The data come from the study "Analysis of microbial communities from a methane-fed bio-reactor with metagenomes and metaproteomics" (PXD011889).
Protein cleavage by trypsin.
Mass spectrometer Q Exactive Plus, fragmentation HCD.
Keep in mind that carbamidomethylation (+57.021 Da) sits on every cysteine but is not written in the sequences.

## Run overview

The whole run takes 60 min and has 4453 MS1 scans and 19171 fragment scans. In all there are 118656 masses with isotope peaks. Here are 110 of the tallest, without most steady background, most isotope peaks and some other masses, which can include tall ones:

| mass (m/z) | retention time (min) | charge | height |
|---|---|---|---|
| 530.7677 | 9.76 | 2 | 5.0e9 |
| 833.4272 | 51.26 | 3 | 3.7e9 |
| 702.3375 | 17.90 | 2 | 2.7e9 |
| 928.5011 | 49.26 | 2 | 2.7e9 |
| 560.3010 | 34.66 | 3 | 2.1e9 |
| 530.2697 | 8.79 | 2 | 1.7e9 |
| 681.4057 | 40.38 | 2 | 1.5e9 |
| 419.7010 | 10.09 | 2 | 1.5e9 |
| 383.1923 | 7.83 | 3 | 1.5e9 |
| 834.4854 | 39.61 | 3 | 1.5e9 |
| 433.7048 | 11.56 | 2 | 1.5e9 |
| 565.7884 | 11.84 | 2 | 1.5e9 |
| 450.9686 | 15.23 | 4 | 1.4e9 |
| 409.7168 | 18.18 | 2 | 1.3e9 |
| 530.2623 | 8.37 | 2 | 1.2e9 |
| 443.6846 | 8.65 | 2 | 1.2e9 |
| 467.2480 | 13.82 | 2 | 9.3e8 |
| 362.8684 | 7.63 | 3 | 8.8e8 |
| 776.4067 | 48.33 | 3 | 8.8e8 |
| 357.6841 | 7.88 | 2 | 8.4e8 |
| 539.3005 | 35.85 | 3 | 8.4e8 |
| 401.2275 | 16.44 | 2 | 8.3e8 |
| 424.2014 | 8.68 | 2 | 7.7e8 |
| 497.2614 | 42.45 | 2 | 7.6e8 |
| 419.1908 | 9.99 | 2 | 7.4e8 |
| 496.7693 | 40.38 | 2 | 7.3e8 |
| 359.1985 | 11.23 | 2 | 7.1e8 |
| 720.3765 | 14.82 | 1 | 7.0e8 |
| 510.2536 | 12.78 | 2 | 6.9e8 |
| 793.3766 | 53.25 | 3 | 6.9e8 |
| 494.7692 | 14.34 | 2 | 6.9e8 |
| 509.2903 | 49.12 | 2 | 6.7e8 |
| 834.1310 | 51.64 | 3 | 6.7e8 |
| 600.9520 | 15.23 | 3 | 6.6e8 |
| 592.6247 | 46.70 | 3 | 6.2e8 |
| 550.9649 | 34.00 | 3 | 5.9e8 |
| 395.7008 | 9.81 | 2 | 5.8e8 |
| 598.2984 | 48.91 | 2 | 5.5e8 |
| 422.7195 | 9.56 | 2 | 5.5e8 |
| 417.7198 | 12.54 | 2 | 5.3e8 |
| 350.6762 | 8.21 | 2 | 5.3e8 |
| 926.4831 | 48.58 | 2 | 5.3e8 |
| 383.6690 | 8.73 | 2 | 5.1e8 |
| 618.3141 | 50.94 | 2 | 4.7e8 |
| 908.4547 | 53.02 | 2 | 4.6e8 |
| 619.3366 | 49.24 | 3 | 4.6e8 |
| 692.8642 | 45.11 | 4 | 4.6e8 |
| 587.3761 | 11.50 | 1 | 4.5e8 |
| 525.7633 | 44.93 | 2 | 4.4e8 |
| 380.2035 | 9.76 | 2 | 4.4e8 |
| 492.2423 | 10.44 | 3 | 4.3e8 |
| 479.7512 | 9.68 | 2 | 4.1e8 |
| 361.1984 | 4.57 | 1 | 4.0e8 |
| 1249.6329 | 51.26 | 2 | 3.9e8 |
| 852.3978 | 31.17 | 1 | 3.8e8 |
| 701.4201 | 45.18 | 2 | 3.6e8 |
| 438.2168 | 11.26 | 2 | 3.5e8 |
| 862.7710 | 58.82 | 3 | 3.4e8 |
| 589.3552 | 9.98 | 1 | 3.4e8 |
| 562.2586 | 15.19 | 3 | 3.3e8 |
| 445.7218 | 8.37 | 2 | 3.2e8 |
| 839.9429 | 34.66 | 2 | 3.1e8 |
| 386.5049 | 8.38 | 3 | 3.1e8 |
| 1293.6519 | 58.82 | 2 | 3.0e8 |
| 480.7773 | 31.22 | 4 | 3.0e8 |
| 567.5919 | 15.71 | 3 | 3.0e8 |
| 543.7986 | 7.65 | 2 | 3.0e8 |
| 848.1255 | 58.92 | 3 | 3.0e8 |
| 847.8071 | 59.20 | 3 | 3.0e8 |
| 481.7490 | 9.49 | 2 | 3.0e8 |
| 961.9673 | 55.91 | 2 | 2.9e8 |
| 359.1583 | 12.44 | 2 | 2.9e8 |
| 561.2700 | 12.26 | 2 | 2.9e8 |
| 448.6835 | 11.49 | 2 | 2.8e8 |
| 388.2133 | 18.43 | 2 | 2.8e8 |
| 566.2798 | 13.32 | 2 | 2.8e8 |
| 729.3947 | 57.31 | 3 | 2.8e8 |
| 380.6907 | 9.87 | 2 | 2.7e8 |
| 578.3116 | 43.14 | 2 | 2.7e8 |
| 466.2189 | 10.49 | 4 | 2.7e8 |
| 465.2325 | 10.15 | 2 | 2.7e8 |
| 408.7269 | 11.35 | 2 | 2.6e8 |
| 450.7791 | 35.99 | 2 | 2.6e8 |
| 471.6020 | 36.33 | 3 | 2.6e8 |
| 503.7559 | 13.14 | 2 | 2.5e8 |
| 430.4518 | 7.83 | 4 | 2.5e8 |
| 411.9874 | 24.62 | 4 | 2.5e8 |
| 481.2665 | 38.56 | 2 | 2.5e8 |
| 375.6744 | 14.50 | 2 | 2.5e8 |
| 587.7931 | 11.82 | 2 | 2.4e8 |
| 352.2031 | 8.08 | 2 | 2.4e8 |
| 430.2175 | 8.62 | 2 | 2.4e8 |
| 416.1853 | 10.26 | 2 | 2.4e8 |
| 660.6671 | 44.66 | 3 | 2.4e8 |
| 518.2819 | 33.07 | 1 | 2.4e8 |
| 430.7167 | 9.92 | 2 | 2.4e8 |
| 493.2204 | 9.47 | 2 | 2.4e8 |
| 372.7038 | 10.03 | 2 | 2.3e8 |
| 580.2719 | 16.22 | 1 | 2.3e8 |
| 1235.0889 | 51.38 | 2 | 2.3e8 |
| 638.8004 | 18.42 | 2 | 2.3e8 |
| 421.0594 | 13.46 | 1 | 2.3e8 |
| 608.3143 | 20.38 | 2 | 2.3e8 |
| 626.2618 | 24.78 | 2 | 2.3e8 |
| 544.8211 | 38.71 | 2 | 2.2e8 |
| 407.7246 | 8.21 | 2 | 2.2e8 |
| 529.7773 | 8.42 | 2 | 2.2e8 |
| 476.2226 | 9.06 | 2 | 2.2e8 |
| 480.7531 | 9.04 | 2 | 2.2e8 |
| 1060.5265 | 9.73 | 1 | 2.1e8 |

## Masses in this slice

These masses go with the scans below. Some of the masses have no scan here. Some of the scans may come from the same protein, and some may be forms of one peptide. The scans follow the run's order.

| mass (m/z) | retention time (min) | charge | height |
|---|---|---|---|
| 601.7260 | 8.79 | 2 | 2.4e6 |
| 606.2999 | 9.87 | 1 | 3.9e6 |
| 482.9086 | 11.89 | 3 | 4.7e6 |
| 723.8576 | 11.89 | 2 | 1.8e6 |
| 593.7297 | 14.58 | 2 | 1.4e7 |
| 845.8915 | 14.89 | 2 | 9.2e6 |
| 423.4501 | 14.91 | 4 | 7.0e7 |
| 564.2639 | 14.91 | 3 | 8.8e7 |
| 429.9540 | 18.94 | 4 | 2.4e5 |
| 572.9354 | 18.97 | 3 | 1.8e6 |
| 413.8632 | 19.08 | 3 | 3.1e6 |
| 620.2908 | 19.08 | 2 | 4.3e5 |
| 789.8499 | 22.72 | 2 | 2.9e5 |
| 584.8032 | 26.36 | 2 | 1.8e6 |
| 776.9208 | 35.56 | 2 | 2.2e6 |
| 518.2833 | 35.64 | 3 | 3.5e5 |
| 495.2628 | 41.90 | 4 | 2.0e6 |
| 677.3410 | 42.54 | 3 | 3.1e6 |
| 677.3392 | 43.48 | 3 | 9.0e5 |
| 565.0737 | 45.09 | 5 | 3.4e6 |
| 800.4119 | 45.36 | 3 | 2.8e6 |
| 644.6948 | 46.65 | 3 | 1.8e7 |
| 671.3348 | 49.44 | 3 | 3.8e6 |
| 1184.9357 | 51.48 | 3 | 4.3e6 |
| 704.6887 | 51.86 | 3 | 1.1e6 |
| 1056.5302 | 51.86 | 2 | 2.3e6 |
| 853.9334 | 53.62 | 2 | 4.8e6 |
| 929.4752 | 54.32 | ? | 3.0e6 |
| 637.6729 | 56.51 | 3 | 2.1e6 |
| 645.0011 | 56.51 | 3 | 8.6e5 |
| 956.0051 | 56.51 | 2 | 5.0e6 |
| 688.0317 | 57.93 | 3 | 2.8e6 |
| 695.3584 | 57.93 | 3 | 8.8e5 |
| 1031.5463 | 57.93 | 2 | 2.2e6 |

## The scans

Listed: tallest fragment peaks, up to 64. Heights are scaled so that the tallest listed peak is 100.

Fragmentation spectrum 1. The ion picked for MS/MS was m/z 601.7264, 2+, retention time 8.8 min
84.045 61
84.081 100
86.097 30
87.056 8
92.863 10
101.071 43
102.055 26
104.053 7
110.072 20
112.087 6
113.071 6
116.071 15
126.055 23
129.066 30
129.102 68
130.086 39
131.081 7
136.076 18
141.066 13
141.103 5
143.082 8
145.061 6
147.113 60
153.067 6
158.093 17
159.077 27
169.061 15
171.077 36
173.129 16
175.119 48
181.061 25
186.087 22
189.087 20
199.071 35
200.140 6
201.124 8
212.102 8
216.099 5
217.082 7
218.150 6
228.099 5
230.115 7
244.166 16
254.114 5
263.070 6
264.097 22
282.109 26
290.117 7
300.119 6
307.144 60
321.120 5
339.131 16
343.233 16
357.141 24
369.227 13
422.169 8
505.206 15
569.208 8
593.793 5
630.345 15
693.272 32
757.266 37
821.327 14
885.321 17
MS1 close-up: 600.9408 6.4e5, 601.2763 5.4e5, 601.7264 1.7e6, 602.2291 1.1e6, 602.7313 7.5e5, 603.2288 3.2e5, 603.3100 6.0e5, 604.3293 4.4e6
Suggested sequence: ESTGAGMM[+15.9949]DCK
Posterior probability: 90%
Close rivals: ESTGAGM[+15.9949]MDCK, 5%
The doubt is over which residue is modified.
Source protein: Elongation factor Ts (tsf, A0A9W6LSS5, Methylocystis echinoides)
Annotated peaks, assuming the first: 147.113 = y1; 307.144 = y2; 422.169 = y3; 569.208 = y4; 757.266 = y6; 885.321 = y8; 217.082 = b2; 129.102 = y1-H2O; 130.086 = y1-NH3; 290.117 = y2-NH3; 505.206 = y4-CH4SO; 693.272 = y6-CH4SO; 821.327 = y8-CH4SO; 199.071 = b2-H2O; 300.119 = b3-H2O; 357.141 = b4-H2O; 102.055 = a1; 189.087 = a2; 186.087 = internal-GAG; 212.102 = internal-TGA-H2O; 230.115 = internal-TGA; 84.045 = imm E-H2O; 84.081 = imm K-NH3; 104.053 = imm M

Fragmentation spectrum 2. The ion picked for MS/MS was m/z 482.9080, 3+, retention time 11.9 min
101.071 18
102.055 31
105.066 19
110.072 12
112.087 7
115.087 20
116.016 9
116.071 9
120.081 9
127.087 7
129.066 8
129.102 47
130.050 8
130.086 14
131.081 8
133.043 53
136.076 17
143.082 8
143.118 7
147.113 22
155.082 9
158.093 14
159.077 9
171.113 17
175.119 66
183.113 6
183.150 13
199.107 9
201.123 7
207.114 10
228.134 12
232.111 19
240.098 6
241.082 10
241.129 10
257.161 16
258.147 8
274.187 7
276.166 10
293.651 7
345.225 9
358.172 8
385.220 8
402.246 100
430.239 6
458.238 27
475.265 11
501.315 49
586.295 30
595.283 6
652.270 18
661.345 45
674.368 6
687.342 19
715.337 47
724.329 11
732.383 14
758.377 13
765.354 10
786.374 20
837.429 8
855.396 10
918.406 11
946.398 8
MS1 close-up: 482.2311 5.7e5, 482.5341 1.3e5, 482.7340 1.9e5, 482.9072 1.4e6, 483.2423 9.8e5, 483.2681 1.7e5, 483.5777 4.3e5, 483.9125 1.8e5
Suggested sequence: TRAEQEACVGAVR
Posterior probability: 99%
Source protein: Pyrroloquinoline-quinone synthase (pqqC, A0ABX6EKJ2, Methylocystis rosea)
Annotated peaks: 175.119 = y1; 274.187 = y2; 345.225 = y3; 402.246 = y4; 501.315 = y5; 661.345 = y6; 732.383 = y7; 595.283 = y11²⁺; 458.238 = b4; 586.295 = b5; 293.651 = b5²⁺; 715.337 = b6; 358.172 = b6²⁺; 786.374 = b7; 946.398 = b8; 158.093 = y1-NH3; 257.161 = y2-NH3; 385.220 = y4-NH3; 241.129 = b2-NH3; 430.239 = a4; 687.342 = a6; 758.377 = a7; 918.406 = a8; 129.066 = internal-GA; 143.118 = internal-AV-CO; 171.113 = internal-AV; 228.134 = internal-VGA; 101.071 = imm Q; 102.055 = imm E; 112.087 = imm R-NH3; 133.043 = imm C(cam)

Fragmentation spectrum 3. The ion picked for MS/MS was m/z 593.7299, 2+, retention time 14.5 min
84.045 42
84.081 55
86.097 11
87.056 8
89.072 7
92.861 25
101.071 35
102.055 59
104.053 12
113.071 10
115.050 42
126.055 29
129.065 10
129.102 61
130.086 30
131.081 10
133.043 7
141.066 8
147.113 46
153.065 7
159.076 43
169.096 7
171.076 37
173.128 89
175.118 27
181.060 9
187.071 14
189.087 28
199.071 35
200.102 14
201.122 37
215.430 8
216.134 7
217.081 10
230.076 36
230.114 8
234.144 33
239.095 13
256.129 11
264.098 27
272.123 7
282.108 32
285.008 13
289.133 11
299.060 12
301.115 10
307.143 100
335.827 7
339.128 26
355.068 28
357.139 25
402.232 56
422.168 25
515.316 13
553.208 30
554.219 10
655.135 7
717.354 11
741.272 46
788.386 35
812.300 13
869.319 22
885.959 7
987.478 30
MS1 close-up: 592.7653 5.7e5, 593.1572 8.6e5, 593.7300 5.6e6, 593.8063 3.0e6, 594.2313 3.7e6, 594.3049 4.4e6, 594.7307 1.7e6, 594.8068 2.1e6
Relative to scan 1, this peptide measures about 15.99 Da lighter. Shared peaks include scan 1's b2, y1, y2 and y3. Shifted by that mass: that scan's y4 to 553.208, y6 to 741.272, y8 to 869.319.
Suggested sequence: ESTGAGMMDCK
Posterior probability: 99%
Source protein: Elongation factor Ts (tsf, A0A9W6LSS5, Methylocystis echinoides)
Annotated peaks: 147.113 = y1; 307.143 = y2; 422.168 = y3; 553.208 = y4; 741.272 = y6; 812.300 = y7; 869.319 = y8; 217.081 = b2; 129.102 = y1-H2O; 130.086 = y1-NH3; 289.133 = y2-H2O; 199.071 = b2-H2O; 357.139 = b4-H2O; 102.055 = a1; 189.087 = a2; 230.114 = internal-TGA; 84.045 = imm E-H2O; 84.081 = imm K-NH3; 104.053 = imm M; 133.043 = imm C(cam)

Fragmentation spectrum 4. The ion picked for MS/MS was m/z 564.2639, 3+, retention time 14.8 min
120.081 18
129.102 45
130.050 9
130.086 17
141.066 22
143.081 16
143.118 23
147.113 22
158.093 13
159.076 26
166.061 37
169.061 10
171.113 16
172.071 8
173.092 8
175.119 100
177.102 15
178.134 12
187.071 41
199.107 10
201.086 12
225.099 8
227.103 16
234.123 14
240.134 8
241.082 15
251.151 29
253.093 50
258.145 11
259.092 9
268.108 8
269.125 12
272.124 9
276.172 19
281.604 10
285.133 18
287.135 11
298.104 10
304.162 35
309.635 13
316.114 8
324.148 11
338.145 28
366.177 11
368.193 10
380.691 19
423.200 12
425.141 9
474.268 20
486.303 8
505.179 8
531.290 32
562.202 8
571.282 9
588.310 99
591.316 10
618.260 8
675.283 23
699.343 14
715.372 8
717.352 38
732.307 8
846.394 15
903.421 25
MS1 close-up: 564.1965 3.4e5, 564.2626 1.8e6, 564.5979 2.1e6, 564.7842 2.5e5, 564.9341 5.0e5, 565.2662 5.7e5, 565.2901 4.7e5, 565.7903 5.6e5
Suggested sequence: IHDHDGLGEEGGGIER
Posterior probability: 99%
Source protein: Pyrroloquinoline-quinone synthase (pqqC, A0ABX6EKJ2, Methylocystis rosea)
Annotated peaks: 175.119 = y1; 304.162 = y2; 474.268 = y4; 531.290 = y5; 588.310 = y6; 717.352 = y7; 846.394 = y8; 903.421 = y9; 251.151 = b2; 366.177 = b3; 618.260 = b5; 309.635 = b5²⁺; 675.283 = b6; 338.145 = b6²⁺; 423.200 = b8²⁺; 158.093 = y1-NH3; 287.135 = y2-NH3; 571.282 = y6-NH3; 699.343 = y7-H2O; 143.118 = internal-GL-CO; 159.076 = internal-GE-CO; 169.061 = internal-GE-H2O; 171.113 = internal-GL; 172.071 = internal-GGG; 187.071 = internal-GE; 225.099 = internal-HD-CO; 241.082 = internal-EE-H2O; 253.093 = internal-HD; 259.092 = internal-EE; 298.104 = internal-GEE-H2O; 316.114 = internal-GEE; 425.141 = internal-DHDG; 505.179 = internal-HDHD

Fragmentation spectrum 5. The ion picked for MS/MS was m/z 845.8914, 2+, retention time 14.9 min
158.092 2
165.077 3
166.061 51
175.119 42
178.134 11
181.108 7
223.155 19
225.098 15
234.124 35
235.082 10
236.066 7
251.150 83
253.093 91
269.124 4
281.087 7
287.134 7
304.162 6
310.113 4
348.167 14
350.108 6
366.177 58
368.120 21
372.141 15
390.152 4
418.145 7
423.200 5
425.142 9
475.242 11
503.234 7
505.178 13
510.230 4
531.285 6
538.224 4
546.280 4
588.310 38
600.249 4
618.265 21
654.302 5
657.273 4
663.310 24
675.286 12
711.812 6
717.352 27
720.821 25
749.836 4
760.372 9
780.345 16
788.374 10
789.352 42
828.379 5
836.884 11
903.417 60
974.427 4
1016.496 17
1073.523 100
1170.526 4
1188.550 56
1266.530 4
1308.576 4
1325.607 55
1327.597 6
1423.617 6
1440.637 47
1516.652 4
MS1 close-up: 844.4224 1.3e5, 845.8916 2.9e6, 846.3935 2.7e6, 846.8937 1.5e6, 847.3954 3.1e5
Same neutral mass as scan 4, at another charge and at about the same time. Recurring here: that scan's b6, b8²⁺, y1, y2, y5, y6, y7 and y9.
Suggested sequence: IHDHDGLGEEGGGIER
Posterior probability: 99%
Source protein: Pyrroloquinoline-quinone synthase (pqqC, A0ABX6EKJ2, Methylocystis rosea)
Annotated peaks: 175.119 = y1; 304.162 = y2; 531.285 = y5; 588.310 = y6; 717.352 = y7; 903.417 = y9; 1016.496 = y10; 1073.523 = y11; 1188.550 = y12; 1325.607 = y13; 663.310 = y13²⁺; 1440.637 = y14; 720.821 = y14²⁺; 789.352 = y15²⁺; 251.150 = b2; 366.177 = b3; 503.234 = b4; 618.265 = b5; 675.286 = b6; 788.374 = b7; 423.200 = b8²⁺; 974.427 = b9; 158.092 = y1-NH3; 287.134 = y2-NH3; 828.379 = y8-H2O; 1308.576 = y13-NH3; 654.302 = y13-H2O²⁺; 1423.617 = y14-NH3; 711.812 = y14-H2O²⁺; 780.345 = y15-H2O²⁺; 348.167 = b3-H2O; 600.249 = b5-H2O; 657.273 = b6-H2O; 749.836 = b15-H2O²⁺; 223.155 = a2; 475.242 = a4; 760.372 = a7; 836.884 = prec-H2O²⁺; 225.098 = internal-HD-CO; 253.093 = internal-HD; 310.113 = internal-HDG; 368.120 = internal-DHD; 390.152 = internal-HDH; 425.142 = internal-DHDG; 505.178 = internal-HDHD

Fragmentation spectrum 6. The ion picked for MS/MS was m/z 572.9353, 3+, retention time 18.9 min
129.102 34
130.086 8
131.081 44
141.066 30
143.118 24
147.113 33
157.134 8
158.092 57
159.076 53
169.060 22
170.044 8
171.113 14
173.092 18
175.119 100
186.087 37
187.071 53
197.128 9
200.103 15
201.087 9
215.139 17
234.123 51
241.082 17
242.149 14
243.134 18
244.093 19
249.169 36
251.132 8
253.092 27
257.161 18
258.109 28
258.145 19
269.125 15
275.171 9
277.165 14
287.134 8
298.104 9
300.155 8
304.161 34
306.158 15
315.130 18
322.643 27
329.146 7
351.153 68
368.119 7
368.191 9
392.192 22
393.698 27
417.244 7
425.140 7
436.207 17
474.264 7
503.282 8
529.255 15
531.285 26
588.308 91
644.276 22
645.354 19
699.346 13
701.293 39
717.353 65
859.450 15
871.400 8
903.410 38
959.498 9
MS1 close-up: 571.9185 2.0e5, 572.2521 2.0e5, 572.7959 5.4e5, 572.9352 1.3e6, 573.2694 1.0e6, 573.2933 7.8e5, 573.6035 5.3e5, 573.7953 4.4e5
Compared with scan 4, the neutral mass is about 26.01 Da heavier. The peaks in common include scan 4's y1, y2, y4, y5, y6, y7 and y9. Shifted by that mass, divided by the ion's charge: that scan's b2 to 277.165, b3 to 392.192, b5 to 644.276, b5²⁺ to 322.643, b6 to 701.293.
Suggested sequence: [+26.0157]-IHDHDGLGEEGGGIER
Posterior probability: 90%
Source protein: Pyrroloquinoline-quinone synthase (pqqC, A0ABX6EKJ2, Methylocystis rosea)
Annotated peaks: 175.119 = y1; 304.161 = y2; 417.244 = y3; 474.264 = y4; 531.285 = y5; 588.308 = y6; 717.353 = y7; 903.410 = y9; 277.165 = b2; 392.192 = b3; 529.255 = b4; 644.276 = b5; 322.643 = b5²⁺; 701.293 = b6; 351.153 = b6²⁺; 871.400 = b8; 436.207 = b8²⁺; 158.092 = y1-NH3; 287.134 = y2-NH3; 699.346 = y7-H2O; 249.169 = a2; 143.118 = internal-GL-CO; 159.076 = internal-GE-CO; 169.060 = internal-GE-H2O; 171.113 = internal-GL; 187.071 = internal-GE; 215.139 = internal-IE-CO; 243.134 = internal-IE; 244.093 = internal-EGG; 253.092 = internal-HD; 300.155 = internal-LGE; 368.119 = internal-DHD; 425.140 = internal-DHDG

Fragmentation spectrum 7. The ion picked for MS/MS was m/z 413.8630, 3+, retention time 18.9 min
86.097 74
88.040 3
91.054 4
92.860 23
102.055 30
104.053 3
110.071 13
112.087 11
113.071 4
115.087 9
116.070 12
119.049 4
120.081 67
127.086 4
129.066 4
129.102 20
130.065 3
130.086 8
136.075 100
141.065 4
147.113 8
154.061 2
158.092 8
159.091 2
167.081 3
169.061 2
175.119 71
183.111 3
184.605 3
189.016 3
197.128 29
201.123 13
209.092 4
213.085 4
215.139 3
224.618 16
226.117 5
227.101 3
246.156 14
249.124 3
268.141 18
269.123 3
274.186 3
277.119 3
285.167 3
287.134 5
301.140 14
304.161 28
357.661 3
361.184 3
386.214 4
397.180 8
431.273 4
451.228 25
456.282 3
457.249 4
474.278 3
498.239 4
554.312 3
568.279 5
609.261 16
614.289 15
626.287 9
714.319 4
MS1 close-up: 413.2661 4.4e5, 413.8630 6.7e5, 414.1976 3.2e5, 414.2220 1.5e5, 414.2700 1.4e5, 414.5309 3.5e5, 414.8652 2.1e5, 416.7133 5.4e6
Suggested sequence: QREPDYFER
Posterior probability: 98%
Source protein: Carbonic anhydrase (LMG27198_12240, A0A9W6GSD2, Methylocystis echinoides)
Annotated peaks: 175.119 = y1; 304.161 = y2; 451.228 = y3; 226.117 = y3²⁺; 614.289 = y4; 285.167 = b2; 626.287 = b5; 158.092 = y1-NH3; 287.134 = y2-NH3; 268.141 = b2-NH3; 397.180 = b3-NH3; 609.261 = b5-NH3; 386.214 = a3; 209.092 = internal-EP-H2O; 213.085 = internal-PD; 227.101 = internal-EP; 249.124 = internal-FE-CO; 277.119 = internal-FE; 88.040 = imm D; 102.055 = imm E; 112.087 = imm R-NH3; 120.081 = imm F; 136.075 = imm Y

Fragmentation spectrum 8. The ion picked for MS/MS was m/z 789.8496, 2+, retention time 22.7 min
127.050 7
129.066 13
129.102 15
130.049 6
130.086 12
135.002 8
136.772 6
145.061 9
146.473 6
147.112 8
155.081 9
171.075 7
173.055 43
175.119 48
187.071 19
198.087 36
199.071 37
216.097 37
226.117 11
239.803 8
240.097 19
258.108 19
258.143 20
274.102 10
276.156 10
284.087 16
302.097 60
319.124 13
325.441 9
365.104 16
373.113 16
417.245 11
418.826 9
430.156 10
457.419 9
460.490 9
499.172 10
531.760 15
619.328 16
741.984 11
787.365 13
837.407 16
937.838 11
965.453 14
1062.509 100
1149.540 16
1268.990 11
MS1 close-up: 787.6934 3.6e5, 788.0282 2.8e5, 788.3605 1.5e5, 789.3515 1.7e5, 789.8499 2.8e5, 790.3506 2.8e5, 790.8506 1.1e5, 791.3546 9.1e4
Suggested sequence: DGEQSPGASMTLEEK
Posterior probability: 99%
Source protein: 2-isopropylmalate synthase (leuA, A0A9W6GQI4, Methylocystis echinoides)
Annotated peaks: 147.112 = y1; 276.156 = y2; 619.328 = y5; 837.407 = y7; 965.453 = y9; 1062.509 = y10; 531.760 = y10²⁺; 1149.540 = y11; 173.055 = b2; 302.097 = b3; 430.156 = b4; 129.102 = y1-H2O; 130.086 = y1-NH3; 258.143 = y2-H2O; 284.087 = b3-H2O; 499.172 = b5-H2O; 145.061 = a2; 274.102 = a3; 129.066 = internal-GA; 155.081 = internal-PG; 187.071 = internal-GE; 198.087 = internal-QS-H2O; 216.097 = internal-QS; 226.117 = internal-PGA; 240.097 = internal-EQ-H2O; 258.108 = internal-EQ

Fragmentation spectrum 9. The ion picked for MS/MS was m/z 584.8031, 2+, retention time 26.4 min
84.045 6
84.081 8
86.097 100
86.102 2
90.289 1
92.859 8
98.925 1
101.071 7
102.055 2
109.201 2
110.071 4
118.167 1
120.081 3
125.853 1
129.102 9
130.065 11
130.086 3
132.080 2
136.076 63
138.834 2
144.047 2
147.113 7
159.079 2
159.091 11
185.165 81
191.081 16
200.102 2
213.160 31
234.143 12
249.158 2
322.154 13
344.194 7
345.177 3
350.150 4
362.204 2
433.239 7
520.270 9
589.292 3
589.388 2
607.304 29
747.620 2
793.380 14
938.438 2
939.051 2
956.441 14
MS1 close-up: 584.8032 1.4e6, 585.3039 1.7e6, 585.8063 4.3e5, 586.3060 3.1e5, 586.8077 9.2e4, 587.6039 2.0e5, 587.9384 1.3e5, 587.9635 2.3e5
Suggested sequence: VIYWSSAQSK
Posterior probability: 99%
Source protein: Probable acid stress chaperone HdeA (hdeA, A0ABX6EJ50, Methylocystis rosea)
Annotated peaks: 147.113 = y1; 234.143 = y2; 362.204 = y3; 433.239 = y4; 520.270 = y5; 607.304 = y6; 793.380 = y7; 956.441 = y8; 213.160 = b2; 129.102 = y1-H2O; 130.086 = y1-NH3; 344.194 = y3-H2O; 345.177 = y3-NH3; 589.292 = y6-H2O; 938.438 = y8-H2O; 185.165 = a2; 200.102 = internal-AQ; 322.154 = internal-YW-CO; 350.150 = internal-YW; 84.045 = imm Q-NH3; 84.081 = imm K-NH3; 86.097 = imm L/I; 101.071 = imm Q; 136.076 = imm Y; 159.091 = imm W

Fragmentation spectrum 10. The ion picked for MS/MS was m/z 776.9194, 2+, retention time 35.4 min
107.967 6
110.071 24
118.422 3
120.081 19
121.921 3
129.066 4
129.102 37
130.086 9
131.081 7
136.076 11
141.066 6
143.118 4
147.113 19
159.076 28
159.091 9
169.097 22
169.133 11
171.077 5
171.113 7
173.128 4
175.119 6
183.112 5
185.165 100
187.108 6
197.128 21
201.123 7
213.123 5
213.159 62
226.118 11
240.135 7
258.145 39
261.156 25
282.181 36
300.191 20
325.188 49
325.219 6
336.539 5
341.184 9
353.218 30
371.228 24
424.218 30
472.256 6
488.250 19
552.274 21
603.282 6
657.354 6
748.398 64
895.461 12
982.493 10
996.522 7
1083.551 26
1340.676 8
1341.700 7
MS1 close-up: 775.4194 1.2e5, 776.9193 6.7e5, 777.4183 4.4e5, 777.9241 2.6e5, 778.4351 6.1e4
Suggested sequence: LVSAVTSFPVQYNK
Posterior probability: 99%
Source protein: 2-isopropylmalate synthase (leuA, A0A9W6GQI4, Methylocystis echinoides)
Annotated peaks: 147.113 = y1; 261.156 = y2; 424.218 = y3; 552.274 = y4; 748.398 = y6; 895.461 = y7; 982.493 = y8; 1083.551 = y9; 1340.676 = y12; 213.159 = b2; 300.191 = b3; 371.228 = b4; 129.102 = y1-H2O; 130.086 = y1-NH3; 282.181 = b3-H2O; 353.218 = b4-H2O; 185.165 = a2; 131.081 = internal-SA-CO; 141.066 = internal-SA-H2O; 143.118 = internal-AV-CO; 159.076 = internal-SA; 169.097 = internal-VS-H2O; 169.133 = internal-PV-CO; 171.113 = internal-AV; 173.128 = internal-VT-CO; 183.112 = internal-VT-H2O; 187.108 = internal-VS; 197.128 = internal-PV; 201.123 = internal-VT; 240.135 = internal-VSA-H2O; 258.145 = internal-VSA; 325.188 = internal-PVQ; 472.256 = internal-FPVQ; 488.250 = internal-PVQY; 120.081 = imm F; 136.076 = imm Y

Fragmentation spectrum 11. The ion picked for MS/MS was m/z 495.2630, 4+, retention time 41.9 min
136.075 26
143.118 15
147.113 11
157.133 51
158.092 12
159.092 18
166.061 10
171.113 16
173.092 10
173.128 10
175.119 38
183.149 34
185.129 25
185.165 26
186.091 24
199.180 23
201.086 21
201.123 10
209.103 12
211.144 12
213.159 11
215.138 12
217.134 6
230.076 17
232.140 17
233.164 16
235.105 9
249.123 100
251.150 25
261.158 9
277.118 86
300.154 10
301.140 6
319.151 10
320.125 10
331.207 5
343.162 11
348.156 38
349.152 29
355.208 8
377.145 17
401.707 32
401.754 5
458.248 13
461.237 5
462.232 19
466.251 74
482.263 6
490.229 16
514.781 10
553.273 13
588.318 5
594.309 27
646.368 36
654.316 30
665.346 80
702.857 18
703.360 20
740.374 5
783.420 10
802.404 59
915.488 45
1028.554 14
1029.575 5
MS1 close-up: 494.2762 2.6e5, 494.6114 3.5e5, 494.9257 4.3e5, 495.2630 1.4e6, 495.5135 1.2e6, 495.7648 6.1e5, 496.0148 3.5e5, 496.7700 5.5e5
Suggested sequence: unidentified

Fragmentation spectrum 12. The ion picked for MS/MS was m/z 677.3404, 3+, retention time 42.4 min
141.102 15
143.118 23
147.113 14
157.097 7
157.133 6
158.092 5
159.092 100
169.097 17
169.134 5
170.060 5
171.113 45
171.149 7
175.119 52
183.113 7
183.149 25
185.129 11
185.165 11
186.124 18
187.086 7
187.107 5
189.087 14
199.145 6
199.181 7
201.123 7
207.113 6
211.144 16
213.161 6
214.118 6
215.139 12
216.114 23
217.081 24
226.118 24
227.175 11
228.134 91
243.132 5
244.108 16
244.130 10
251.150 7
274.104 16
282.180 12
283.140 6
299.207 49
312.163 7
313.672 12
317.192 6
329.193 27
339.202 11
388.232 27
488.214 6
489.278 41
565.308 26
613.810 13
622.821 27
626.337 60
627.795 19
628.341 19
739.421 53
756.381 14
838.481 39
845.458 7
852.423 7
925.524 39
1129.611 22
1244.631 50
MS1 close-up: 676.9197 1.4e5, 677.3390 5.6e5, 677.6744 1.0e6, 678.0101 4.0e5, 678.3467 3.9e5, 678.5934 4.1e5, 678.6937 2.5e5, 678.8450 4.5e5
Suggested sequence: LGGVSEGWN[+0.9840]GFSVLHTAAAR
Posterior probability: 99%
Source protein: NADH-quinone oxidoreductase (LMG27198_15030, A0A9W6LRK9, Methylocystis echinoides)
Annotated peaks: 175.119 = y1; 317.192 = y3; 388.232 = y4; 489.278 = y5; 626.337 = y6; 313.672 = y6²⁺; 739.421 = y7; 838.481 = y8; 925.524 = y9; 1129.611 = y11; 565.308 = y11²⁺; 1244.631 = y12; 622.821 = y12²⁺; 171.113 = b2; 228.134 = b3; 158.092 = y1-NH3; 143.118 = a2; 157.097 = internal-GV; 169.097 = internal-VS-H2O; 185.165 = internal-VL-CO; 187.107 = internal-VS; 189.087 = internal-SE-CO; 213.161 = internal-VL; 214.118 = internal-GGV; 216.114 = internal-GW-CO; 217.081 = internal-SE; 226.118 = internal-GVS-H2O; 244.108 = internal-GW; 244.130 = internal-GVS; 251.150 = internal-LH; 274.104 = internal-SEG; 159.092 = imm W

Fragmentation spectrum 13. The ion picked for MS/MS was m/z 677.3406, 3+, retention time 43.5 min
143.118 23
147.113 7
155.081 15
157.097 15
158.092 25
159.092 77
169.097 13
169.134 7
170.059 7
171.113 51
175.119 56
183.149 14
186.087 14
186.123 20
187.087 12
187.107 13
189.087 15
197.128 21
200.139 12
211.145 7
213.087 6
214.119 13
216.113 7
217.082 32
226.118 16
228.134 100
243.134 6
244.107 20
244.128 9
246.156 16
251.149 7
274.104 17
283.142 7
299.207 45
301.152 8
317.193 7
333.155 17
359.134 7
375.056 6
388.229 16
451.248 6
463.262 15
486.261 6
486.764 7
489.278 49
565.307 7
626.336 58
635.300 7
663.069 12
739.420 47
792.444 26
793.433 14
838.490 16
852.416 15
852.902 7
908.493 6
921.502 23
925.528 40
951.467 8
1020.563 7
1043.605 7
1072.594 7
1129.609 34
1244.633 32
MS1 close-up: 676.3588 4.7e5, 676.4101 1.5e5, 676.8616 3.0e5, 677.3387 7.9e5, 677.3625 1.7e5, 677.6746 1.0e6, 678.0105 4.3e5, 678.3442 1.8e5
Same precursor as scan 12. The peaks in common include scan 12's y5, y6, y7, y8, y9, y11, y11²⁺ and y12.
Suggested sequence: LGGVSEGWN[+0.9840]GFSVLHTAAAR
Posterior probability: 90%
Source protein: NADH-quinone oxidoreductase (LMG27198_15030, A0A9W6LRK9, Methylocystis echinoides)
Annotated peaks: 175.119 = y1; 246.156 = y2; 317.193 = y3; 388.229 = y4; 489.278 = y5; 626.336 = y6; 739.420 = y7; 838.490 = y8; 925.528 = y9; 463.262 = y9²⁺; 1072.594 = y10; 1129.609 = y11; 565.307 = y11²⁺; 1244.633 = y12; 852.416 = y16²⁺; 171.113 = b2; 228.134 = b3; 158.092 = y1-NH3; 908.493 = y9-NH3; 143.118 = a2; 200.139 = a3; 157.097 = internal-GV; 169.097 = internal-VS-H2O; 187.107 = internal-VS; 189.087 = internal-SE-CO; 214.119 = internal-GGV; 216.113 = internal-GW-CO; 217.082 = internal-SE; 226.118 = internal-GVS-H2O; 244.107 = internal-GW; 244.128 = internal-GVS; 251.149 = internal-LH; 274.104 = internal-SEG; 301.152 = internal-GGVS; 359.134 = internal-GWN[+0.9840]; 159.092 = imm W

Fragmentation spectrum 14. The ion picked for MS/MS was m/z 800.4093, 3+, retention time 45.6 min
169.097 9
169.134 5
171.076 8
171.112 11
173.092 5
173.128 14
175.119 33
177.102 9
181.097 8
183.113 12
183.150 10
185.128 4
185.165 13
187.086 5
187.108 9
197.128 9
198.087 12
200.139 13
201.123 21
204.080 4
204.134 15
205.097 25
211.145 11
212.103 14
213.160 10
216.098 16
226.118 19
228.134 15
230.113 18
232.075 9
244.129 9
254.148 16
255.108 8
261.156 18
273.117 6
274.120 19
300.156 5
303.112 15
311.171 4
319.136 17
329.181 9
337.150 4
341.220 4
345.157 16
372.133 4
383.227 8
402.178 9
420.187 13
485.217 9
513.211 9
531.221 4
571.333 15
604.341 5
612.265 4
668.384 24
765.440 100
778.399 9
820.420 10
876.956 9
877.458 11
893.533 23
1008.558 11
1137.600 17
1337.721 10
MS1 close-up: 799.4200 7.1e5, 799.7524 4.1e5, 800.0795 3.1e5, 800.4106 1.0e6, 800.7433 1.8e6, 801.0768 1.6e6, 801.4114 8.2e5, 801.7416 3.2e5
Suggested sequence: FGNTQVLCAASLEDKPPPWLR
Posterior probability: 99%
Source protein: Ribonuclease PH (rph, A0A3G8M427, Methylocystis rosea)
Annotated peaks: 175.119 = y1; 571.333 = y4; 668.384 = y5; 765.440 = y6; 383.227 = y6²⁺; 893.533 = y7; 1008.558 = y8; 1137.600 = y9; 1337.721 = y11; 820.420 = y14²⁺; 876.956 = y15²⁺; 205.097 = b2; 319.136 = b3; 420.187 = b4; 187.086 = b2-H2O; 402.178 = b4-H2O; 531.221 = b5-NH3; 177.102 = a2; 173.128 = internal-SL-CO; 183.113 = internal-SL-H2O; 185.165 = internal-VL-CO; 198.087 = internal-NT-H2O; 200.139 = internal-QV-CO; 201.123 = internal-SL; 204.080 = internal-CA-CO; 212.103 = internal-TQ-H2O; 213.160 = internal-VL; 216.098 = internal-NT; 228.134 = internal-QV; 230.113 = internal-TQ; 232.075 = internal-CA; 244.129 = internal-DK; 255.108 = internal-GNT-H2O; 273.117 = internal-GNT; 274.120 = internal-LC; 303.112 = internal-CAA; 311.171 = internal-TQV-H2O; 329.181 = internal-TQV; 341.220 = internal-QVL; 345.157 = internal-LCA; 877.458 = y15²⁺ M+1

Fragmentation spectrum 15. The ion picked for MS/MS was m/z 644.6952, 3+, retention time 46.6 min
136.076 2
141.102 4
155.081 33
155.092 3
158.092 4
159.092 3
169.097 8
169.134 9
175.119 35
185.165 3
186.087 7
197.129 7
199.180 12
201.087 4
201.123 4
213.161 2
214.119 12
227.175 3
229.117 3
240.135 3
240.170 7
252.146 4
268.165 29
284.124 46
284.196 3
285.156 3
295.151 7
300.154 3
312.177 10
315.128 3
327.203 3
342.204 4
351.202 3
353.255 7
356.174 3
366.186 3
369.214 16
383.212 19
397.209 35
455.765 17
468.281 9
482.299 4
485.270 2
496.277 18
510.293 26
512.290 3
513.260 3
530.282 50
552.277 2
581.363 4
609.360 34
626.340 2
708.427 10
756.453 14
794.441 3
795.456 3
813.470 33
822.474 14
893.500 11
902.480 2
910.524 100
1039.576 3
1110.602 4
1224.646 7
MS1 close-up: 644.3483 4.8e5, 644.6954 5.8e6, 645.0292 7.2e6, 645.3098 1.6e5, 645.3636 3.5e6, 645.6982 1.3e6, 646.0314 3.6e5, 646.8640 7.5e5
Suggested sequence: VPADIIVNAEPGLIFAHR
Posterior probability: 99%
Source protein: Carbonic anhydrase (LMG27198_12240, A0A9W6GSD2, Methylocystis echinoides)
Annotated peaks: 175.119 = y1; 312.177 = y2; 383.212 = y3; 530.282 = y4; 756.453 = y6; 813.470 = y7; 910.524 = y8; 455.765 = y8²⁺; 1039.576 = y9; 1110.602 = y10; 1224.646 = y11; 197.129 = b2; 268.165 = b3; 496.277 = b5; 609.360 = b6; 708.427 = b7; 822.474 = b8; 893.500 = b9; 158.092 = y1-NH3; 295.151 = y2-NH3; 366.186 = y3-NH3; 513.260 = y4-NH3; 626.340 = y5-NH3; 169.134 = a2; 240.170 = a3; 468.281 = a5; 581.363 = a6; 141.102 = internal-PA-CO; 155.081 = internal-PG; 169.097 = internal-PA; 185.165 = internal-IV-CO; 186.087 = internal-NA; 199.180 = internal-II-CO; 201.087 = internal-AE; 201.123 = internal-DI-CO; 213.161 = internal-IV; 214.119 = internal-VN; 227.175 = internal-II; 229.117 = internal-DI; 284.124 = internal-PAD; 284.196 = internal-GLI; 285.156 = internal-VNA; 300.154 = internal-ADI; 315.128 = internal-NAE; 327.203 = internal-IVN; 342.204 = internal-DII; 356.174 = internal-FAH; 397.209 = internal-PADI; 510.293 = internal-PADII

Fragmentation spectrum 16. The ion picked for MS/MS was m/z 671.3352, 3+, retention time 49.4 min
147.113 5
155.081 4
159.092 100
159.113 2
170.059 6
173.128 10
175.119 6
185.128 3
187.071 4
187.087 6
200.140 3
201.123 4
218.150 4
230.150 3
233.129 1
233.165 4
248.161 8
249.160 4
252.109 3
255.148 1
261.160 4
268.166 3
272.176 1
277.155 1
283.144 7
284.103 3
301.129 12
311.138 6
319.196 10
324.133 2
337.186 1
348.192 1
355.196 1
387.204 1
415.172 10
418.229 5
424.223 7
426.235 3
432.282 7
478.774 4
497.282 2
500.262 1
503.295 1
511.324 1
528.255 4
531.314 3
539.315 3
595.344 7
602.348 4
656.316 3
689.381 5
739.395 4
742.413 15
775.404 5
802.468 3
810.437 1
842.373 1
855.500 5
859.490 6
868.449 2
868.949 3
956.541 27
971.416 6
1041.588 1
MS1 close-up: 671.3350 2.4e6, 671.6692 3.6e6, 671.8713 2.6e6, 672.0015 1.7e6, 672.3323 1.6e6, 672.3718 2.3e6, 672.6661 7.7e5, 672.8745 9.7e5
Suggested sequence: YHNIQGEEWLFYIATK
Posterior probability: 99%
Source protein: Acyl CoA:acetate/3-ketoacid CoA transferase (LMG27198_00720, A0A9W6GQL1, Methylocystis echinoides)
Annotated peaks: 147.113 = y1; 248.161 = y2; 319.196 = y3; 432.282 = y4; 595.344 = y5; 742.413 = y6; 855.500 = y7; 1041.588 = y8; 301.129 = b2; 415.172 = b3; 528.255 = b4; 656.316 = b5; 842.373 = b7; 971.416 = b8; 230.150 = y2-H2O; 500.262 = a4; 185.128 = internal-IA; 187.071 = internal-GE; 233.165 = internal-LF-CO; 249.160 = internal-YI-CO; 252.109 = internal-HN; 261.160 = internal-LF; 277.155 = internal-YI; 283.144 = internal-FY-CO; 311.138 = internal-FY; 348.192 = internal-YIA; 424.223 = internal-LFY; 159.092 = imm W

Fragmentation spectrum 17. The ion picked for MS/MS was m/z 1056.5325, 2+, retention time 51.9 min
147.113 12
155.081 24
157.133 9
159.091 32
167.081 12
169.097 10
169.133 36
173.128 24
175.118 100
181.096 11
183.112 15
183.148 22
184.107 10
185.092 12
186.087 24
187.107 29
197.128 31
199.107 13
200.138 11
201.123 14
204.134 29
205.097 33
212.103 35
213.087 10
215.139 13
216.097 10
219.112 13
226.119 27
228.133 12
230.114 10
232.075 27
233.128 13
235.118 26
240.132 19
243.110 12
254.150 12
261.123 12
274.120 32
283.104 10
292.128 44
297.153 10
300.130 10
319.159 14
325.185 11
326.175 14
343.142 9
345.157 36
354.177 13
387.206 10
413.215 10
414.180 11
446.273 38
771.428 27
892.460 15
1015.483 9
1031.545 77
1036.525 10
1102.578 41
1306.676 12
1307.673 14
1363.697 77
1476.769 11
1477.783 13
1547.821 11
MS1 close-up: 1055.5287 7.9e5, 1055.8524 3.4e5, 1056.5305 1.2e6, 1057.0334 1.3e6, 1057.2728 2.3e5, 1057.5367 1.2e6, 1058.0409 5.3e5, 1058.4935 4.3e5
Suggested sequence: FGSLCALGGFAPYPVESALR
Posterior probability: 99%
Source protein: Formate dehydrogenase subunit beta (fdsB, A0A9W6LR70, Methylocystis echinoides)
Annotated peaks: 175.118 = y1; 446.273 = y4; 771.428 = y7; 1031.545 = y9; 1102.578 = y10; 1306.676 = y12; 1363.697 = y13; 1476.769 = y14; 1547.821 = y15; 205.097 = b2; 292.128 = b3; 274.120 = b3-H2O; 387.206 = b4-H2O; 228.133 = internal-LGG; 345.157 = internal-LCA; 1307.673 = y12 M+1; 1477.783 = y14 M+1

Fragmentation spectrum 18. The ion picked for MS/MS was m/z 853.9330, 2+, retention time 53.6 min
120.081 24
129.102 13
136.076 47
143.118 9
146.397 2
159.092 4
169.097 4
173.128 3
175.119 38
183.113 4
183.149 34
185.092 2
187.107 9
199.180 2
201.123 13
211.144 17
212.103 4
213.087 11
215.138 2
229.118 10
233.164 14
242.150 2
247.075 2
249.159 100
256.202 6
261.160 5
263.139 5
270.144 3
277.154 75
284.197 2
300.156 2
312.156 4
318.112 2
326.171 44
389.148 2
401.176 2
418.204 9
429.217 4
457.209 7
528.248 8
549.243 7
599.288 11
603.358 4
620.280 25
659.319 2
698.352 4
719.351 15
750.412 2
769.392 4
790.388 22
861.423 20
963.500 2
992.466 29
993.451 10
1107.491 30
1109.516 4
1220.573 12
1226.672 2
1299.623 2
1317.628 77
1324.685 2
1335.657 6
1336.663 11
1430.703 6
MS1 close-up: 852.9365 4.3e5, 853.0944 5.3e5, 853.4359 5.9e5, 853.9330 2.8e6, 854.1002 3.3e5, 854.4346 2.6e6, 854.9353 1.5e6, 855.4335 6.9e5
Suggested sequence: IYIPLDMAAVAMGADR
Posterior probability: 50%
Close rivals: LYIPLDMAAVAMGADR, 50%
Mass alone cannot separate the I and L versions.
Source protein: Formate dehydrogenase subunit beta (fdsB, A0A9W6LR70, Methylocystis echinoides)
Annotated peaks, assuming the first: 175.119 = y1; 418.204 = y4; 549.243 = y5; 620.280 = y6; 719.351 = y7; 790.388 = y8; 861.423 = y9; 992.466 = y10; 1107.491 = y11; 1220.573 = y12; 1317.628 = y13; 659.319 = y13²⁺; 1430.703 = y14; 277.154 = b2; 401.176 = y4-NH3; 1299.623 = y13-H2O; 249.159 = a2; 183.149 = internal-IP-CO; 201.123 = internal-LD-CO; 211.144 = internal-IP; 229.118 = internal-LD; 242.150 = internal-AAV; 247.075 = internal-DM; 318.112 = internal-DMA; 326.171 = internal-PLD; 389.148 = internal-DMAA; 457.209 = internal-PLDM; 528.248 = internal-PLDMA; 599.288 = internal-PLDMAA; 136.076 = imm Y

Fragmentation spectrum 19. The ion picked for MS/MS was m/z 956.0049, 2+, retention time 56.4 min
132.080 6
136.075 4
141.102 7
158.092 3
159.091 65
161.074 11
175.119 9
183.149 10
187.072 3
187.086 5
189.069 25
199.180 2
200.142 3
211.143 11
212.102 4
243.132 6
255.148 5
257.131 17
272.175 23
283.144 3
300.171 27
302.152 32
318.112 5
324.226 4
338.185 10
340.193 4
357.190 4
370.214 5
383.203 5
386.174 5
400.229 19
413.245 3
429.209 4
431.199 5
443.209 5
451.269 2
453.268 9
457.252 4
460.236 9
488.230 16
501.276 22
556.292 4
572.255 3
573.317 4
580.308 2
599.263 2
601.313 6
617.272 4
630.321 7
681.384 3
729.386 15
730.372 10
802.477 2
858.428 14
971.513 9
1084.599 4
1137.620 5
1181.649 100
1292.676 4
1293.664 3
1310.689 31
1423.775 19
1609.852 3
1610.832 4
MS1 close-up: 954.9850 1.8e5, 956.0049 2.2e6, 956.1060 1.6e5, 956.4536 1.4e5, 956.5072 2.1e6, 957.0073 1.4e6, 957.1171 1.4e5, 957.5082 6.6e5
Suggested sequence: GMLWLEPLIEVETPAGR
Posterior probability: 99%
Source protein: Formate dehydrogenase subunit beta (fdsB, A0A9W6LR70, Methylocystis echinoides)
Annotated peaks: 175.119 = y1; 400.229 = y4; 501.276 = y5; 630.321 = y6; 729.386 = y7; 858.428 = y8; 971.513 = y9; 1084.599 = y10; 1181.649 = y11; 1310.689 = y12; 1423.775 = y13; 1609.852 = y14; 189.069 = b2; 302.152 = b3; 488.230 = b4; 601.313 = b5; 158.092 = y1-NH3; 383.203 = y4-NH3; 1292.676 = y12-H2O; 1293.664 = y12-NH3; 161.074 = a2; 460.236 = a4; 573.317 = a5; 183.149 = internal-PL-CO; 211.143 = internal-PL; 243.132 = internal-LE; 272.175 = internal-LW-CO; 300.171 = internal-LW; 324.226 = internal-PLI; 429.209 = internal-WLE; 453.268 = internal-LEPL; 681.384 = internal-PLIEVE; 159.091 = imm W

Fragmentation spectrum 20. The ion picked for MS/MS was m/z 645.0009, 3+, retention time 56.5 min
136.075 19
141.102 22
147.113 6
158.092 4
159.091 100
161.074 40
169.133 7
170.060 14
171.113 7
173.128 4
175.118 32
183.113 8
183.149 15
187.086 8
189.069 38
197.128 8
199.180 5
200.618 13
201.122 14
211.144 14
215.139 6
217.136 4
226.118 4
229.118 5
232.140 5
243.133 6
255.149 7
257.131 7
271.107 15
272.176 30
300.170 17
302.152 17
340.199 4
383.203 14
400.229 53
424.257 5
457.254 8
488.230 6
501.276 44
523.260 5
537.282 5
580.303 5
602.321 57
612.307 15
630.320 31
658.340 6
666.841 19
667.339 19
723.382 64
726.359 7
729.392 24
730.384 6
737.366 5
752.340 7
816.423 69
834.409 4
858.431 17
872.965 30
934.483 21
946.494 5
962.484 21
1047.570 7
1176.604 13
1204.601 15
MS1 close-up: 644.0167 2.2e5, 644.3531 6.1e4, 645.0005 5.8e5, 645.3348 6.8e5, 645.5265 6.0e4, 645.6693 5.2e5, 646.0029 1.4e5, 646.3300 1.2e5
Compared with scan 19, this peptide measures about 21.99 Da heavier. Recurring here: scan 19's b3, b4, y1, y4, y5, y6, y7 and y8.
Suggested sequence: GMLWLEPLIEVETPAGR and a sodium ion in place of a proton (+21.982 Da), position not fixed by the fragments
Posterior probability: 90%
Source protein: Formate dehydrogenase subunit beta (fdsB, A0A9W6LR70, Methylocystis echinoides)
Annotated peaks: 175.118 = y1; 232.140 = y2; 400.229 = y4; 200.618 = y4²⁺; 501.276 = y5; 630.320 = y6; 729.392 = y7; 858.431 = y8; 666.841 = y12²⁺; 723.382 = y13²⁺; 816.423 = y14²⁺; 872.965 = y15²⁺; 189.069 = b2; 302.152 = b3; 488.230 = b4; 752.340 = b6; 962.484 = b8; 1204.601 = b10; 158.092 = y1-NH3; 383.203 = y4-NH3; 612.307 = y6-H2O; 161.074 = a2; 934.483 = a8; 1176.604 = a10; 183.149 = internal-PL-CO; 201.122 = internal-EV-CO; 211.144 = internal-PL; 215.139 = internal-IE-CO; 226.118 = internal-PAG; 229.118 = internal-EV; 243.133 = internal-IE; 272.176 = internal-LW-CO; 300.170 = internal-LW; 159.091 = imm W; 667.339 = y12²⁺ M+1

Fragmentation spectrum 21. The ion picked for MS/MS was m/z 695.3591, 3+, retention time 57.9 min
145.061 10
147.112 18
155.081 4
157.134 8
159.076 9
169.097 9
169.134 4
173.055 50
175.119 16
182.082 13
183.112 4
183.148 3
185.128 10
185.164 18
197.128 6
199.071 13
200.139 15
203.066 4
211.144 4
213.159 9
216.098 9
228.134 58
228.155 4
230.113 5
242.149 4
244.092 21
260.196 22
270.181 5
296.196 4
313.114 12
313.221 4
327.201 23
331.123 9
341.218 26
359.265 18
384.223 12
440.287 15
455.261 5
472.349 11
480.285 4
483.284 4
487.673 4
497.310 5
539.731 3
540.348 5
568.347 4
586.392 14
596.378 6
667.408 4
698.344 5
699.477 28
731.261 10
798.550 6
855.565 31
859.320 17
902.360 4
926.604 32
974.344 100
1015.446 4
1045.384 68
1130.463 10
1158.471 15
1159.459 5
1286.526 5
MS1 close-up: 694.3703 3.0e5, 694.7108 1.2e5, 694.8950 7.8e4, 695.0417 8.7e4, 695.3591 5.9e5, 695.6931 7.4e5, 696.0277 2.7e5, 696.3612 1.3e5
Suggested sequence: DGASAQYGSDAIAGVINIVLK with a sodium ion in place of a proton (+21.982 Da); the site is not settled
Posterior probability: 90%
Source protein: TonB-dependent receptor (EA660_07935, A0A4Q8LDV3, Pseudoxanthomonas winnipegensis)
Annotated peaks: 147.112 = y1; 260.196 = y2; 359.265 = y3; 472.349 = y4; 586.392 = y5; 699.477 = y6; 798.550 = y7; 855.565 = y8; 926.604 = y9; 173.055 = b2; 244.092 = b3; 331.123 = b4; 974.344 = b10; 1045.384 = b11; 1158.471 = b12; 1286.526 = b14; 313.114 = b4-H2O; 145.061 = a2; 216.098 = a3; 157.134 = internal-AI-CO; 159.076 = internal-AS; 185.128 = internal-AI; 185.164 = internal-VI-CO; 200.139 = internal-IN-CO; 213.159 = internal-VI; 228.134 = internal-IN; 230.113 = internal-ASA; 242.149 = internal-IAG; 270.181 = internal-GVI; 327.201 = internal-VIN; 341.218 = internal-INI; 384.223 = internal-GVIN; 440.287 = internal-VINI

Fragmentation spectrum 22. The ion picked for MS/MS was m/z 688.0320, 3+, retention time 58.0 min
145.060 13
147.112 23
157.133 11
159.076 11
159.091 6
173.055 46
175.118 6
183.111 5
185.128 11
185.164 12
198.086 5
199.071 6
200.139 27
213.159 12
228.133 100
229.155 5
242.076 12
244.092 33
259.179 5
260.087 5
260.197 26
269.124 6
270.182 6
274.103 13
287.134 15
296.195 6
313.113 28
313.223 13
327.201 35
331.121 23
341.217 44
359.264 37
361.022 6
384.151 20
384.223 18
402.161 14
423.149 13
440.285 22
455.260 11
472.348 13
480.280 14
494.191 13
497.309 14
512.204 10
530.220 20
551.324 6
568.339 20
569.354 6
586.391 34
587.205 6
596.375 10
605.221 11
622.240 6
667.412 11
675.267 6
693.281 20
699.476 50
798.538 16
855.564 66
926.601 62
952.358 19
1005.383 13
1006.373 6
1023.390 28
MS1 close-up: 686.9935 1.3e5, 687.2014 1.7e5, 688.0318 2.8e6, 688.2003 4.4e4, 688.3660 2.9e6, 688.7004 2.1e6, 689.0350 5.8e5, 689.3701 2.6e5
Relative to scan 21, the neutral mass is about 21.98 Da lighter. Shared peaks include scan 21's y2, y3, y4, y5, y6, y7, y8 and y9. Shifted by that mass: that scan's b10 to 952.358, b11 to 1023.390.
Suggested sequence: DGASAQYGSDAIAGVINIVLK
Posterior probability: 99%
Source protein: TonB-dependent receptor (EA660_07935, A0A4Q8LDV3, Pseudoxanthomonas winnipegensis)
Annotated peaks: 147.112 = y1; 260.197 = y2; 359.264 = y3; 472.348 = y4; 586.391 = y5; 699.476 = y6; 798.538 = y7; 855.564 = y8; 926.601 = y9; 173.055 = b2; 244.092 = b3; 331.121 = b4; 402.161 = b5; 530.220 = b6; 693.281 = b7; 952.358 = b10; 1023.390 = b11; 313.113 = b4-H2O; 384.151 = b5-H2O; 512.204 = b6-H2O; 675.267 = b7-H2O; 1005.383 = b11-H2O; 1006.373 = b11-NH3; 145.060 = a2; 157.133 = internal-AI-CO; 159.076 = internal-AS; 185.128 = internal-AI; 185.164 = internal-VI-CO; 200.139 = internal-IN-CO; 213.159 = internal-VI; 228.133 = internal-IN; 242.076 = internal-GSD-H2O; 260.087 = internal-GSD; 269.124 = internal-SAQ-H2O; 270.182 = internal-GVI; 274.103 = internal-SDA; 287.134 = internal-SAQ; 327.201 = internal-VIN; 341.217 = internal-INI; 384.223 = internal-GVIN; 423.149 = internal-YGSD; 440.285 = internal-VINI

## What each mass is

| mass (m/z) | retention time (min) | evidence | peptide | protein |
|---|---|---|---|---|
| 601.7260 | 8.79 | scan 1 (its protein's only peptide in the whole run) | ESTGAGMM[+15.9949]DCK (site uncertain) | tsf (rests on one peptide) |
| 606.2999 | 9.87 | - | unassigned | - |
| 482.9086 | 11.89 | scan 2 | TRAEQEACVGAVR | pqqC |
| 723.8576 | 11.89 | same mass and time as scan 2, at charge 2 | TRAEQEACVGAVR | pqqC |
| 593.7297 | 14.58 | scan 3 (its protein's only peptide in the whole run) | ESTGAGMMDCK | tsf (rests on one peptide) |
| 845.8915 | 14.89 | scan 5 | IHDHDGLGEEGGGIER | pqqC |
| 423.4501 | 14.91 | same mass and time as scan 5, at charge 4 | IHDHDGLGEEGGGIER | pqqC |
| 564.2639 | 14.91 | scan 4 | IHDHDGLGEEGGGIER | pqqC |
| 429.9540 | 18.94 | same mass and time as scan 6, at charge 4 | [+26.0157]-IHDHDGLGEEGGGIER | pqqC |
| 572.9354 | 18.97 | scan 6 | [+26.0157]-IHDHDGLGEEGGGIER | pqqC |
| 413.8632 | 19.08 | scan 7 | QREPDYFER | Carbonic anhydrase (A0A9W6GSD2) |
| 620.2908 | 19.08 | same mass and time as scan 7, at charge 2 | QREPDYFER | Carbonic anhydrase (A0A9W6GSD2) |
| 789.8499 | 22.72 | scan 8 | DGEQSPGASMTLEEK | leuA |
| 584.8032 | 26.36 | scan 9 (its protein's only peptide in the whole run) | VIYWSSAQSK | hdeA (rests on one peptide) |
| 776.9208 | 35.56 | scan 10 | LVSAVTSFPVQYNK | leuA |
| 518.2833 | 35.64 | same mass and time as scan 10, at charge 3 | LVSAVTSFPVQYNK | leuA |
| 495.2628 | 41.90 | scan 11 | unassigned | - |
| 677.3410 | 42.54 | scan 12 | LGGVSEGWN[+0.9840]GFSVLHTAAAR | NADH-quinone oxidoreductase (A0A9W6LRK9) |
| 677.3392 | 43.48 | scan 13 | LGGVSEGWN[+0.9840]GFSVLHTAAAR | NADH-quinone oxidoreductase (A0A9W6LRK9) |
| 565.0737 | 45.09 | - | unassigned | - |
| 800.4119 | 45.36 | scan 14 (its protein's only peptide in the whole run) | FGNTQVLCAASLEDKPPPWLR | rph (rests on one peptide) |
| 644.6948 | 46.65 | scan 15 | VPADIIVNAEPGLIFAHR | Carbonic anhydrase (A0A9W6GSD2) |
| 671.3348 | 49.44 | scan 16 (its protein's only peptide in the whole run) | YHNIQGEEWLFYIATK | Acyl CoA:acetate/3-ketoacid CoA transferase (A0A9W6GQL1) (rests on one peptide) |
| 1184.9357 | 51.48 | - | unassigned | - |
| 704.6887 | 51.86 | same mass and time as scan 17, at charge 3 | FGSLCALGGFAPYPVESALR | fdsB |
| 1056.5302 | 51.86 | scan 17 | FGSLCALGGFAPYPVESALR | fdsB |
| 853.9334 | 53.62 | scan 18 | IYIPLDMAAVAMGADR (I or L uncertain) | fdsB |
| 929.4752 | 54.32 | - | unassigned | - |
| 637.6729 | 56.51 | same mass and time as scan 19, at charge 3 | GMLWLEPLIEVETPAGR | fdsB |
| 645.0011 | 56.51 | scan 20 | GMLWLEPLIEVETPAGR with a sodium ion in place of a proton (+21.982 Da); the site is not settled | fdsB |
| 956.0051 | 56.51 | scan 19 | GMLWLEPLIEVETPAGR | fdsB |
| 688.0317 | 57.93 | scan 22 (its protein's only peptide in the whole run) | DGASAQYGSDAIAGVINIVLK | TonB-dependent receptor (A0A4Q8LDV3) (rests on one peptide) |
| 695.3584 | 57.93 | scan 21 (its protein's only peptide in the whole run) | DGASAQYGSDAIAGVINIVLK and a sodium ion in place of a proton (+21.982 Da), position not fixed by the fragments | TonB-dependent receptor (A0A4Q8LDV3) (rests on one peptide) |
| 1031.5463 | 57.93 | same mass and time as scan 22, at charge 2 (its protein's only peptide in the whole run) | DGASAQYGSDAIAGVINIVLK | TonB-dependent receptor (A0A4Q8LDV3) (rests on one peptide) |

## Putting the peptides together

- Scans 2, 4, 5 and 6: 2 peptides of Pyrroloquinoline-quinone synthase (pqqC, A0ABX6EKJ2, Methylocystis rosea). These scans cover residues 90-105 and 209-221 of its 256 residues.
- Scans 7 and 15: 2 peptides of Carbonic anhydrase (LMG27198_12240, A0A9W6GSD2, Methylocystis echinoides). These scans cover residues 20-28 and 47-64 of its 211 residues.
- Scans 8 and 10: 2 peptides of 2-isopropylmalate synthase (leuA, A0A9W6GQI4, Methylocystis echinoides). These scans cover residues 23-37 and 281-294 of its 522 residues.
- Scans 17, 18, 19 and 20: 3 peptides of Formate dehydrogenase subunit beta (fdsB, A0A9W6LR70, Methylocystis echinoides). These scans cover residues 4-19, 44-60 and 482-501 of its 516 residues.